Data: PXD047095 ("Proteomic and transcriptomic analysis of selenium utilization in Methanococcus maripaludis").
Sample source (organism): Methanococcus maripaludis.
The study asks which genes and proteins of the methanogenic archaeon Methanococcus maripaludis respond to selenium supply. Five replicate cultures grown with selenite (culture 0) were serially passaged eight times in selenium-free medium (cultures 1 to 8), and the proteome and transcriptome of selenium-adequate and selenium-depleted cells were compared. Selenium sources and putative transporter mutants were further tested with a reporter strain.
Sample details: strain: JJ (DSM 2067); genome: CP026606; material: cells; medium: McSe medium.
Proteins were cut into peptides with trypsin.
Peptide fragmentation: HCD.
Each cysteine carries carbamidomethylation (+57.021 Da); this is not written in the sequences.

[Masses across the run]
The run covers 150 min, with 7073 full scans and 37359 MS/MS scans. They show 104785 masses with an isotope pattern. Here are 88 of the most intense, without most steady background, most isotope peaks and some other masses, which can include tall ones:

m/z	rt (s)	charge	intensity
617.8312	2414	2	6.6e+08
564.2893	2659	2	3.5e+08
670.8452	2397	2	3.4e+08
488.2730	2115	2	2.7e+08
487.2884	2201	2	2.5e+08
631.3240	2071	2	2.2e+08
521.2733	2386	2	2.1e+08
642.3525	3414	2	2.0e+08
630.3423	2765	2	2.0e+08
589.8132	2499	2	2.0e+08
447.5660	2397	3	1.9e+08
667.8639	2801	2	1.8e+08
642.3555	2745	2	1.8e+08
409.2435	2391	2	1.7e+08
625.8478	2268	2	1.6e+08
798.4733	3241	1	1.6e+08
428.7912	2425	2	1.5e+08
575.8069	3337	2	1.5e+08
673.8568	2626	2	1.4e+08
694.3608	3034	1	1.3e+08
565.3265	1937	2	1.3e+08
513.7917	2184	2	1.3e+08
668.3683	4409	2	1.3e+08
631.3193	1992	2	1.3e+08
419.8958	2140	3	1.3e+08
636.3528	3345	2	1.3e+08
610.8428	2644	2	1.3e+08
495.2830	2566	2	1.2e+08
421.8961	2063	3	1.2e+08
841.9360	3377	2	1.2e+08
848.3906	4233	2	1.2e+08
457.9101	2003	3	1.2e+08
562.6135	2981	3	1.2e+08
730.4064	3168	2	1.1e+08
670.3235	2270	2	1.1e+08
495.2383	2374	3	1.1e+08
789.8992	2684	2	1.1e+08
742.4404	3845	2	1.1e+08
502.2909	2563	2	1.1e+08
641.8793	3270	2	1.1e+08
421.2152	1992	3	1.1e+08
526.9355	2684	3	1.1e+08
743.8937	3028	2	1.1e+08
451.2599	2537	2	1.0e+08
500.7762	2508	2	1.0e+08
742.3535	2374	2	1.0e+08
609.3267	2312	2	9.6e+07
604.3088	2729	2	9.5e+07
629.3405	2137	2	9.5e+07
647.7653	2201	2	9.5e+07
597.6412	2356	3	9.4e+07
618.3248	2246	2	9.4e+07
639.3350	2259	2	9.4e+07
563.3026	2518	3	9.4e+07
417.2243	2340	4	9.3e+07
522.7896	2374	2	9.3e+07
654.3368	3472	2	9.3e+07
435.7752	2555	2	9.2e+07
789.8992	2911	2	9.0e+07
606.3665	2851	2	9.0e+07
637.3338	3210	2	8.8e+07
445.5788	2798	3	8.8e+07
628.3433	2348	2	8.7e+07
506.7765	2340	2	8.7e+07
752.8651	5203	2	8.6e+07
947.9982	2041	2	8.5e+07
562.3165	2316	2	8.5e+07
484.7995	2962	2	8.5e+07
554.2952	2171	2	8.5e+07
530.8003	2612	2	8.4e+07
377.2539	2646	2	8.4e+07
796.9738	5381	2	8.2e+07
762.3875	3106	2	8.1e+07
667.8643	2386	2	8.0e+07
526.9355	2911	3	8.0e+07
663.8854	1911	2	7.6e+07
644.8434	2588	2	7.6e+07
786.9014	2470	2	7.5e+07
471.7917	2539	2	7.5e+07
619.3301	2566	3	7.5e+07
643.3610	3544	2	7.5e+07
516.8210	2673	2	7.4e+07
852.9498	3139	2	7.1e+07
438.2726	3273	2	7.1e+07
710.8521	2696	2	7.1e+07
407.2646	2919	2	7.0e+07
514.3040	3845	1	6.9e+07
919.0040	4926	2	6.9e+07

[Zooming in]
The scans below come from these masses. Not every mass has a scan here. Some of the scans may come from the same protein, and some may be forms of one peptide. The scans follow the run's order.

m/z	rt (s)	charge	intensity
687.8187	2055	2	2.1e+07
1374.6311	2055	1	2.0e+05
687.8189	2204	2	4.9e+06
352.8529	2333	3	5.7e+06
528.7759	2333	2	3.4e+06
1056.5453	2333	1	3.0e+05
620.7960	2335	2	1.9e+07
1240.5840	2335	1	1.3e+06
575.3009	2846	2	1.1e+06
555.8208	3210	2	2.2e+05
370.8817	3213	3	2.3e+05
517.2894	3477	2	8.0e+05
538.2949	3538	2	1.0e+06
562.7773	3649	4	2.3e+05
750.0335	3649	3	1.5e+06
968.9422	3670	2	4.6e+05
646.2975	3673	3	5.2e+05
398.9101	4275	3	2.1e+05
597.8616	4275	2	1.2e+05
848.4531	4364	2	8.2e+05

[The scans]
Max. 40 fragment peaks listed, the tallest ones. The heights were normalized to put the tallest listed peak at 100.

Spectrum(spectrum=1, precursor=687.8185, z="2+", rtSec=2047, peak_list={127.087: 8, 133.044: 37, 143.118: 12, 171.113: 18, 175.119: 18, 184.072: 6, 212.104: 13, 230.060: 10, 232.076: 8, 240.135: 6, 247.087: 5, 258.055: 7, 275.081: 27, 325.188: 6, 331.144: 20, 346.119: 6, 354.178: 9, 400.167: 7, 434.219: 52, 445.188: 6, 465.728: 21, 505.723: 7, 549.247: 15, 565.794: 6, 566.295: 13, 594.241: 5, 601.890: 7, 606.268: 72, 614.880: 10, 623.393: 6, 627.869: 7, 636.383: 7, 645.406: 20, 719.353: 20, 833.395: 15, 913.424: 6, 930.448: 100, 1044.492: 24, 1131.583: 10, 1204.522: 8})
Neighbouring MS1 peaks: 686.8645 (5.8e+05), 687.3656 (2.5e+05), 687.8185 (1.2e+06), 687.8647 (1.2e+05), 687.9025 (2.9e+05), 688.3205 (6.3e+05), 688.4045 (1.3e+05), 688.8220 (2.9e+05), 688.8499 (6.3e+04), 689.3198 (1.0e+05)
Possible identities:
* VACNPNIGN(+0.98)GMAR (confidence 99%)
Protein: Uroporphyrinogen decarboxylase (HNP85_000528, A0A7J9P628)
Fragment assignments: [(133.04, "imm. C(cam)"), (143.12, "a(2)"), (171.11, "b(2)"), (175.12, "y(1)"), (212.10, "internal NP"), (232.08, "internal AC"), (247.09, "internal CN-28"), (275.08, "internal CN"), (325.19, "internal PNI"), (331.14, "b(3)"), (346.12, "internal ACN"), (434.22, "y(4)"), (445.19, "b(4)"), (465.73, "y(9)^2"), (549.25, "y(5)"), (606.27, "y(6)"), (719.35, "y(7)"), (833.40, "y(8)"), (913.42, "y(9)-17"), (930.45, "y(9)"), (1044.49, "y(10)"), (1204.52, "y(11)")]

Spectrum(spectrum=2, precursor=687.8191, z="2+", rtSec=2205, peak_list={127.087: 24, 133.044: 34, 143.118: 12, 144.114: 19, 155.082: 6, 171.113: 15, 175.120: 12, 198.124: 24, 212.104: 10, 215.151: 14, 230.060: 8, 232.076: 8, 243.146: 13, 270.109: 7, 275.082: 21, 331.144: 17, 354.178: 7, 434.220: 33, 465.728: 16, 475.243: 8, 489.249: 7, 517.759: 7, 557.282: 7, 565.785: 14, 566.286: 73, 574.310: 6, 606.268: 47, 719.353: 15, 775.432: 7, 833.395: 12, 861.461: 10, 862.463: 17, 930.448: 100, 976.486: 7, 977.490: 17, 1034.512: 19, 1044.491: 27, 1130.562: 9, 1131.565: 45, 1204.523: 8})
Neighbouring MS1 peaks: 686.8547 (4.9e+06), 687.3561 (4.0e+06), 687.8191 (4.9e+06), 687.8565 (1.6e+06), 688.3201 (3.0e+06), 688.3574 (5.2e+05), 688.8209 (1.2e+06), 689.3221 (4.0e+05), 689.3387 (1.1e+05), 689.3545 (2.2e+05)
The same precursor as scan 1, but 3 min later. Shared peaks include scan 1's y(4), y(6), y(7), y(8), y(9), y(9)^2, y(10) and y(11).
Possible identities:
* VACNPNIGN(+0.98)GMAR (confidence 98%)
Protein: Uroporphyrinogen decarboxylase (HNP85_000528, A0A7J9P628)
Fragment assignments: [(133.04, "imm. C(cam)"), (143.12, "a(2)"), (171.11, "b(2)"), (175.12, "y(1)"), (212.10, "internal NP"), (232.08, "internal AC"), (275.08, "internal CN"), (331.14, "b(3)"), (434.22, "y(4)"), (465.73, "y(9)^2"), (606.27, "y(6)"), (719.35, "y(7)"), (833.40, "y(8)"), (930.45, "y(9)"), (1044.49, "y(10)"), (1204.52, "y(11)")]

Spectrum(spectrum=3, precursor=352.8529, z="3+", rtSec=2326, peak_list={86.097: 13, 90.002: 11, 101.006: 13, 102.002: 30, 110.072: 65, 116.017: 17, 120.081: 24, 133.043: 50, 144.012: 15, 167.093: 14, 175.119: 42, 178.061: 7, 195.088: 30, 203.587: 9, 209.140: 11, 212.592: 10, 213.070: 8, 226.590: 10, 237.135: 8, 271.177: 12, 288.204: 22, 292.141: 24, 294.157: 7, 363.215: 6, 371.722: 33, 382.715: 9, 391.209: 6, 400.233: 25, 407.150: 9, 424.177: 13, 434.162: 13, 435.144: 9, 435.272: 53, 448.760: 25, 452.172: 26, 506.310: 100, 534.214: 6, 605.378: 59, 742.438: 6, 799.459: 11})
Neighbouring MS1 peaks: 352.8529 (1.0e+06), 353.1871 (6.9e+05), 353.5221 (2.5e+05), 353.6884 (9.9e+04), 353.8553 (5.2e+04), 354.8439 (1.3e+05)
Possible identities:
* CPGHVAFLR (confidence 99%)
Protein: 3,4-dihydroxy-2-butanone 4-phosphate synthase (ribB, A0A8T4H5P0)
Fragment assignments: [(86.10, "imm. L/I"), (110.07, "imm. H"), (120.08, "imm. F"), (133.04, "a(1)"), (167.09, "internal GH-28"), (175.12, "y(1)"), (195.09, "internal GH"), (209.14, "internal HV-28"), (226.59, "b(4)^2"), (237.14, "internal HV"), (271.18, "y(2)-17"), (288.20, "y(2)"), (292.14, "internal PGH"), (294.16, "internal GHV"), (371.72, "y(6)^2"), (391.21, "internal PGHV"), (400.23, "y(7)^2"), (424.18, "a(4)"), (434.16, "b(4)-18"), (435.27, "y(3)"), (448.76, "y(8)^2"), (452.17, "b(4)"), (506.31, "y(4)"), (605.38, "y(5)"), (742.44, "y(6)"), (799.46, "y(7)")]

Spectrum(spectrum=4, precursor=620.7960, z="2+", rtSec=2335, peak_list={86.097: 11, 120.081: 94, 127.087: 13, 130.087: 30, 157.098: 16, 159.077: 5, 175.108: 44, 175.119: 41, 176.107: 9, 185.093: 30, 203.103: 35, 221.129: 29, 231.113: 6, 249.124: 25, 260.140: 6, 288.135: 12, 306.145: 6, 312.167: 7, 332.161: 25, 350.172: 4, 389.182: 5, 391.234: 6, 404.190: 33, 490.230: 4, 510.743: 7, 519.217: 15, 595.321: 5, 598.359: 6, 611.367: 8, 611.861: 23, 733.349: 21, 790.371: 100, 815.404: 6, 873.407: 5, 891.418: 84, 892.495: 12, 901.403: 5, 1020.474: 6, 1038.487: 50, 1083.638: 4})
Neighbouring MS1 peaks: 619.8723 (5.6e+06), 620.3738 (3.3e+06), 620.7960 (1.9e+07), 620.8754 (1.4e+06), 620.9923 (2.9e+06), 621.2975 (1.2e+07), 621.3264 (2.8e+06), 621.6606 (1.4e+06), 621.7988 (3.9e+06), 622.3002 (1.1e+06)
Possible identities:
* TTFTGITDNDR (confidence 99%)
Protein: 3,4-dihydroxy-2-butanone 4-phosphate synthase (ribB, A0A8T4H5P0)
Fragment assignments: [(86.10, "imm. L/I"), (120.08, "imm. F"), (159.08, "internal TG"), (175.11, "a(2)"), (175.12, "y(1)"), (185.09, "b(2)-18"), (203.10, "b(2)"), (221.13, "internal TF-28"), (231.11, "internal TF-18"), (249.12, "internal TF"), (288.14, "internal FTG-18"), (306.15, "internal FTG"), (332.16, "b(3)-18"), (350.17, "b(3)"), (404.19, "y(3)"), (490.23, "b(5)-18"), (510.74, "y(9)-18^2"), (519.22, "y(4)"), (733.35, "y(6)"), (790.37, "y(7)"), (873.41, "y(8)-18"), (891.42, "y(8)"), (1020.47, "y(9)-18"), (1038.49, "y(9)")]

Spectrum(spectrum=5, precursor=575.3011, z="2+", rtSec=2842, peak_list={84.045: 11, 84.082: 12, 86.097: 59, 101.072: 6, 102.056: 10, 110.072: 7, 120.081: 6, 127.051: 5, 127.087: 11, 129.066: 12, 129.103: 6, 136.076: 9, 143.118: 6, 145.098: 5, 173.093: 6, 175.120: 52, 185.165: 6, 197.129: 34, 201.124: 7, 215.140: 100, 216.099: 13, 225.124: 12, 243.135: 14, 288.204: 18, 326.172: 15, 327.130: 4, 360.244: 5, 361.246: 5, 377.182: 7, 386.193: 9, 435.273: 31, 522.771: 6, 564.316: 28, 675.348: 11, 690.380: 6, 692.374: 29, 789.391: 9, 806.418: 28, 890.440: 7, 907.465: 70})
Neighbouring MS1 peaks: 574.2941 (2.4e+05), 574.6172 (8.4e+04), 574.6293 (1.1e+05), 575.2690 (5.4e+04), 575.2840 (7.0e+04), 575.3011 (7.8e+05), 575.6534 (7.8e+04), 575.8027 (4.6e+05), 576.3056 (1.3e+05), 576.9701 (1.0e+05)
Possible identities:
* EITNQEFLR (confidence 50%)
* ELTNQEFLR (confidence 50%)
Protein: ATP-dependent Lhr-like helicase (HNP94_000587, A0A2L1CDE1)
Fragment assignments for the leading candidate: [(84.05, "imm. E-18"), (86.10, "imm. L/I"), (101.07, "imm. Q"), (102.06, "a(1)"), (120.08, "imm. F"), (175.12, "y(1)"), (215.14, "a(2)"), (216.10, "internal TN"), (225.12, "b(2)-18"), (243.14, "b(2)"), (288.20, "y(2)"), (326.17, "b(3)-18"), (435.27, "y(3)"), (564.32, "y(4)"), (675.35, "y(5)-17"), (692.37, "y(5)"), (789.39, "y(6)-17"), (806.42, "y(6)"), (890.44, "y(7)-17"), (907.47, "y(7)")]

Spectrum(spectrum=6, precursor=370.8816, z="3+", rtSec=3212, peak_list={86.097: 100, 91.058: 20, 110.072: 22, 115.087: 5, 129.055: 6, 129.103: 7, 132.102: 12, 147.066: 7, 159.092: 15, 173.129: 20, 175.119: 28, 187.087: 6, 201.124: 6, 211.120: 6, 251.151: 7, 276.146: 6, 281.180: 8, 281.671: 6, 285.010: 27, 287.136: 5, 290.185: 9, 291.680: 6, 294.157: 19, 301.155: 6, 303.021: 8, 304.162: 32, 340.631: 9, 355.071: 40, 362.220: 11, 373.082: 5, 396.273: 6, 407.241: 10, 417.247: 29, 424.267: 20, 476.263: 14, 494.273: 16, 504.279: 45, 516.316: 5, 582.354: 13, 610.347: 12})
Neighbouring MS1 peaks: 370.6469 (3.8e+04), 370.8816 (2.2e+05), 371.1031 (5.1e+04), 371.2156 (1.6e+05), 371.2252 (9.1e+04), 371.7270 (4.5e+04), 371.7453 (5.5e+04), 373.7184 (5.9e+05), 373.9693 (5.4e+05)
Possible identities:
* GVHLSISLER (confidence 99%)
Protein: ATP-dependent Lhr-like helicase (HNP94_000587, A0A2L1CDE1)
Fragment assignments: [(86.10, "imm. L/I"), (110.07, "imm. H"), (129.10, "a(2)"), (173.13, "internal LS-28"), (175.12, "y(1)"), (201.12, "internal LS"), (251.15, "internal HL"), (276.15, "b(3)-18"), (287.14, "y(2)-17"), (294.16, "b(3)"), (304.16, "y(2)"), (407.24, "b(4)"), (417.25, "y(3)"), (476.26, "b(5)-18"), (494.27, "b(5)"), (504.28, "y(4)")]

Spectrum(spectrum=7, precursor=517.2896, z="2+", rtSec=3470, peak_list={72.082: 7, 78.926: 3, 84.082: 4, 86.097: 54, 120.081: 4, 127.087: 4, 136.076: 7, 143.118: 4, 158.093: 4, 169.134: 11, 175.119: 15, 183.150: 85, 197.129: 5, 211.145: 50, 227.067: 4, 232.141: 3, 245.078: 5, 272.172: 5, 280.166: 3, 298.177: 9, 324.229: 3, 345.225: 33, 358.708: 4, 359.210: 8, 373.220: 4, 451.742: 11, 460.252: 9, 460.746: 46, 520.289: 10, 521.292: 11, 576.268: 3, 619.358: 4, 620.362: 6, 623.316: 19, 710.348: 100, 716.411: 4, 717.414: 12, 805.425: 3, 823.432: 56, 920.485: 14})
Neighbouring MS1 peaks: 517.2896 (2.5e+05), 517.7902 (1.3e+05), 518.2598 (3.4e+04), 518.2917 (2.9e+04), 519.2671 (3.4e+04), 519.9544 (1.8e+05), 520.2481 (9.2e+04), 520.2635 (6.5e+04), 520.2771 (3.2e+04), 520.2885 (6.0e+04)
Possible identities:
* LPLSYDLGR (confidence 99%)
Protein: ATP-dependent Lhr-like helicase (HNP94_000587, A0A2L1CDE1)
Fragment assignments: [(86.10, "imm. L/I"), (136.08, "imm. Y"), (158.09, "y(1)-17"), (175.12, "y(1)"), (183.15, "a(2)"), (211.15, "b(2)"), (232.14, "y(2)"), (280.17, "internal PLS-18"), (298.18, "internal PLS"), (324.23, "b(3)"), (345.23, "y(3)"), (451.74, "y(8)-18^2"), (460.25, "y(4)"), (460.75, "y(8)^2"), (576.27, "internal PLSYD"), (623.32, "y(5)"), (710.35, "y(6)"), (805.43, "y(7)-18"), (823.43, "y(7)"), (920.49, "y(8)")]

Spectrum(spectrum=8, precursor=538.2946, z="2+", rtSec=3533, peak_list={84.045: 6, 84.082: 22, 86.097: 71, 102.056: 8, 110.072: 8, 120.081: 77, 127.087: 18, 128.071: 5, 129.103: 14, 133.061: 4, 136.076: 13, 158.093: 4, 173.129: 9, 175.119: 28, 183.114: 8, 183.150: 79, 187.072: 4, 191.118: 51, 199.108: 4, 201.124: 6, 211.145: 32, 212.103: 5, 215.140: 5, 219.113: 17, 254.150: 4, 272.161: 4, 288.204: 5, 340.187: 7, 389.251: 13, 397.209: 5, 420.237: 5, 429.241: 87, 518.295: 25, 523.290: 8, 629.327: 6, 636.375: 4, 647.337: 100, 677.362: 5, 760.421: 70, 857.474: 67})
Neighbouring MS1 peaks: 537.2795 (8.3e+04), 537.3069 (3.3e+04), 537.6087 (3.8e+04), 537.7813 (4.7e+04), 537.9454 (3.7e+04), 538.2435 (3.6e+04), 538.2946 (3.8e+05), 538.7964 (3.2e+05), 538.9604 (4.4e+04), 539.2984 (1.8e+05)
Possible identities:
* FAPLEETLR (confidence 99%)
Protein: ATP-dependent Lhr-like helicase (HNP94_000587, A0A2L1CDE1)
Fragment assignments: [(84.05, "imm. E-18"), (86.10, "imm. L/I"), (102.06, "imm. E"), (120.08, "imm. F"), (158.09, "y(1)-17"), (175.12, "y(1)"), (183.15, "internal PL-28"), (191.12, "a(2)"), (211.15, "internal PL"), (215.14, "internal TL"), (219.11, "b(2)"), (288.20, "y(2)"), (340.19, "internal PLE"), (389.25, "y(3)"), (420.24, "y(7)-18^2"), (518.30, "y(4)"), (629.33, "y(5)-18"), (647.34, "y(5)"), (760.42, "y(6)"), (857.47, "y(7)")]

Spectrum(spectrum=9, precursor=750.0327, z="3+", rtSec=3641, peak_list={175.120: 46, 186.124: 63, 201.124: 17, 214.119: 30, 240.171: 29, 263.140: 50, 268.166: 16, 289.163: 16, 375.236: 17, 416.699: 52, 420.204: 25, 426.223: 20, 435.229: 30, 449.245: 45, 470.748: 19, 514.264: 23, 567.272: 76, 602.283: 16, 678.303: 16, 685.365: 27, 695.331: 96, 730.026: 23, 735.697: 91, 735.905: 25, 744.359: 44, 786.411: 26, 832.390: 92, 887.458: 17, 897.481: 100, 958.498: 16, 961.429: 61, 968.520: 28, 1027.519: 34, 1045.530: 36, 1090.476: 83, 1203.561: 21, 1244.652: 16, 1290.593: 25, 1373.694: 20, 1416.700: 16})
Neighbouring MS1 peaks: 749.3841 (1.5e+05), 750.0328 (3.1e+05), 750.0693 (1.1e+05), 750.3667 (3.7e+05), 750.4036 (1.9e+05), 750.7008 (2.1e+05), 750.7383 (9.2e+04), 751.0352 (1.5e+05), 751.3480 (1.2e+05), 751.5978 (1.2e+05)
Possible identities:
* K(+43.01)RDLETTASIEEHQFMNR (confidence 85%)
* none of these (confidence 15%)
Protein: Adenylate kinase (adkA, Q6LYG0)
Fragment assignments: [(175.12, "y(1)"), (201.12, "internal SI"), (289.16, "y(2)"), (416.70, "y(6)^2"), (420.20, "y(3)"), (435.23, "b(7)-18^2"), (470.75, "b(8)-18^2"), (514.26, "b(9)-18^2"), (567.27, "y(4)"), (602.28, "y(9)^2"), (678.30, "y(5)-17"), (685.37, "b(5)"), (695.33, "y(5)"), (744.36, "precursor-17^3"), (786.41, "b(6)"), (832.39, "y(6)"), (887.46, "b(7)"), (958.50, "b(8)"), (961.43, "y(7)"), (1027.52, "b(9)-18"), (1045.53, "b(9)"), (1090.48, "y(8)"), (1203.56, "y(9)"), (1290.59, "y(10)"), (1416.70, "b(12)")]

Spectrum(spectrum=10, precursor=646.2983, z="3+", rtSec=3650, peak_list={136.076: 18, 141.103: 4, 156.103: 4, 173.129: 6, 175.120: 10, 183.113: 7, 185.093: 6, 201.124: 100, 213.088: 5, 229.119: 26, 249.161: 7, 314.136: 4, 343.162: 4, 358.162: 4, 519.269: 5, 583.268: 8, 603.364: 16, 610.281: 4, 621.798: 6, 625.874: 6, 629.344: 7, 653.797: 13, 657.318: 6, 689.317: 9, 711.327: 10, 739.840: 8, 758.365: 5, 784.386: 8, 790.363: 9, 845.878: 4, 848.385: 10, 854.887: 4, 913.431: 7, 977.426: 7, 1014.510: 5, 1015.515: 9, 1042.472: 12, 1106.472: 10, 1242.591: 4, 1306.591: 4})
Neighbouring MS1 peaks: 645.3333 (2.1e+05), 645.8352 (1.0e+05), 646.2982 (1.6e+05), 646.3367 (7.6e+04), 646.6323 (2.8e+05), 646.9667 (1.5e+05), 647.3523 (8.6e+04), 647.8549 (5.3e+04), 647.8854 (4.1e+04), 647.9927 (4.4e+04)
Possible identities:
* DLETTASIEEHQFM(+15.99)NR (confidence 99%)
Protein: Adenylate kinase (adkA, Q6LYG0)
Fragment assignments: [(175.12, "y(1)"), (201.12, "a(2)"), (229.12, "b(2)"), (358.16, "b(3)"), (519.27, "y(4)-64"), (583.27, "y(4)"), (610.28, "y(9)^2"), (621.80, "y(10)-64^2"), (653.80, "y(10)^2"), (657.32, "y(11)-64^2"), (689.32, "y(11)^2"), (711.33, "y(5)"), (739.84, "y(12)^2"), (758.37, "y(13)-64^2"), (784.39, "y(6)-64"), (790.36, "y(13)^2"), (845.88, "y(14)-18^2"), (848.39, "y(6)"), (854.89, "y(14)^2"), (913.43, "y(7)-64"), (977.43, "y(7)"), (1042.47, "y(8)-64"), (1106.47, "y(8)"), (1242.59, "y(10)-64"), (1306.59, "y(10)")]

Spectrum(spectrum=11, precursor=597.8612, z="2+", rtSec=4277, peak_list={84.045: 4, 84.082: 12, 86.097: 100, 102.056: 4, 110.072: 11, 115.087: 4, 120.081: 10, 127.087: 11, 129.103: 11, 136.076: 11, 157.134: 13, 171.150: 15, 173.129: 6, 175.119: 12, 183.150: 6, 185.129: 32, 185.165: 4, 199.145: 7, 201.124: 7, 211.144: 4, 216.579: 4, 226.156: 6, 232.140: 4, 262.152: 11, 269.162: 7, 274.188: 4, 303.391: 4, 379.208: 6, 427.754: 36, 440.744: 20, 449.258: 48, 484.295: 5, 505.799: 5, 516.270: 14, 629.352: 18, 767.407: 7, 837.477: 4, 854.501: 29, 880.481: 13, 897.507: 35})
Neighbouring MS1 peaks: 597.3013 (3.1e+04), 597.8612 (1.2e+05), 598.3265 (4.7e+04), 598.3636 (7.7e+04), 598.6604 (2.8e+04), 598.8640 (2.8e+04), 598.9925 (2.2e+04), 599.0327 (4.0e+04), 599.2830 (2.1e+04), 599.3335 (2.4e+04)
Possible identities:
* LAIPK(+43.01)IHFGR (confidence 90%)
Protein: ATP-dependent Lhr-like helicase (HNP94_000587, A0A2L1CDE1)
Fragment assignments: [(86.10, "imm. L/I"), (110.07, "imm. H"), (120.08, "imm. F"), (157.13, "a(2)"), (175.12, "y(1)"), (183.15, "internal IP-28"), (185.13, "b(2)"), (211.14, "internal IP"), (232.14, "y(2)"), (269.16, "internal PK(+43.01)"), (379.21, "y(3)"), (440.74, "y(7)-17^2"), (449.26, "y(7)^2"), (505.80, "y(8)^2"), (516.27, "y(4)"), (629.35, "y(5)"), (880.48, "y(7)-17"), (897.51, "y(7)")]

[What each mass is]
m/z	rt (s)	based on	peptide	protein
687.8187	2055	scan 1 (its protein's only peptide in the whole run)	VACNPNIGN(+0.98)GMAR	Uroporphyrinogen decarboxylase (A0A7J9P628) (rests on one peptide)
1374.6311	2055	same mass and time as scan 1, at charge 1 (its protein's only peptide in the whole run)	VACNPNIGN(+0.98)GMAR	Uroporphyrinogen decarboxylase (A0A7J9P628) (rests on one peptide)
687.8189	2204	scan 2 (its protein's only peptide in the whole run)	VACNPNIGN(+0.98)GMAR	Uroporphyrinogen decarboxylase (A0A7J9P628) (rests on one peptide)
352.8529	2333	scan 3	CPGHVAFLR	ribB
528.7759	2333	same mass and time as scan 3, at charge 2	CPGHVAFLR	ribB
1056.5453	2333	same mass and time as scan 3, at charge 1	CPGHVAFLR	ribB
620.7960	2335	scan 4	TTFTGITDNDR	ribB
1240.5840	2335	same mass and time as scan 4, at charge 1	TTFTGITDNDR	ribB
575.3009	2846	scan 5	EITNQEFLR (I or L uncertain)	ATP-dependent Lhr-like helicase (A0A2L1CDE1)
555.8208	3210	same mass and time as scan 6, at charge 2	GVHLSISLER	ATP-dependent Lhr-like helicase (A0A2L1CDE1)
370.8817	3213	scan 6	GVHLSISLER	ATP-dependent Lhr-like helicase (A0A2L1CDE1)
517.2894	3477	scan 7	LPLSYDLGR	ATP-dependent Lhr-like helicase (A0A2L1CDE1)
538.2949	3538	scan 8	FAPLEETLR	ATP-dependent Lhr-like helicase (A0A2L1CDE1)
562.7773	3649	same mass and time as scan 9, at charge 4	K(+43.01)RDLETTASIEEHQFMNR	adkA
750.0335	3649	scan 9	K(+43.01)RDLETTASIEEHQFMNR	adkA
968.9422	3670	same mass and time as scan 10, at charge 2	DLETTASIEEHQFM(+15.99)NR	adkA
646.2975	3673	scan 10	DLETTASIEEHQFM(+15.99)NR	adkA
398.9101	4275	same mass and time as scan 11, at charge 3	LAIPK(+43.01)IHFGR	ATP-dependent Lhr-like helicase (A0A2L1CDE1)
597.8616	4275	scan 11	LAIPK(+43.01)IHFGR	ATP-dependent Lhr-like helicase (A0A2L1CDE1)
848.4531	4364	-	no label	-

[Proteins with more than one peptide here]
- Scans 3 and 4: 2 peptides of 3,4-dihydroxy-2-butanone 4-phosphate synthase (ribB, A0A8T4H5P0). These scans cover residues 129-139 and 164-172 of its 247 residues.
- Scans 5, 6, 7, 8 and 11: 5 peptides of ATP-dependent Lhr-like helicase (HNP94_000587, A0A2L1CDE1). These scans cover residues 40-49, 191-200, 203-211, 586-594 and 786-794 of its 874 residues.
- Scans 9 and 10: 2 peptides of Adenylate kinase (adkA, Q6LYG0). These scans cover residues 139-156 of its 192 residues.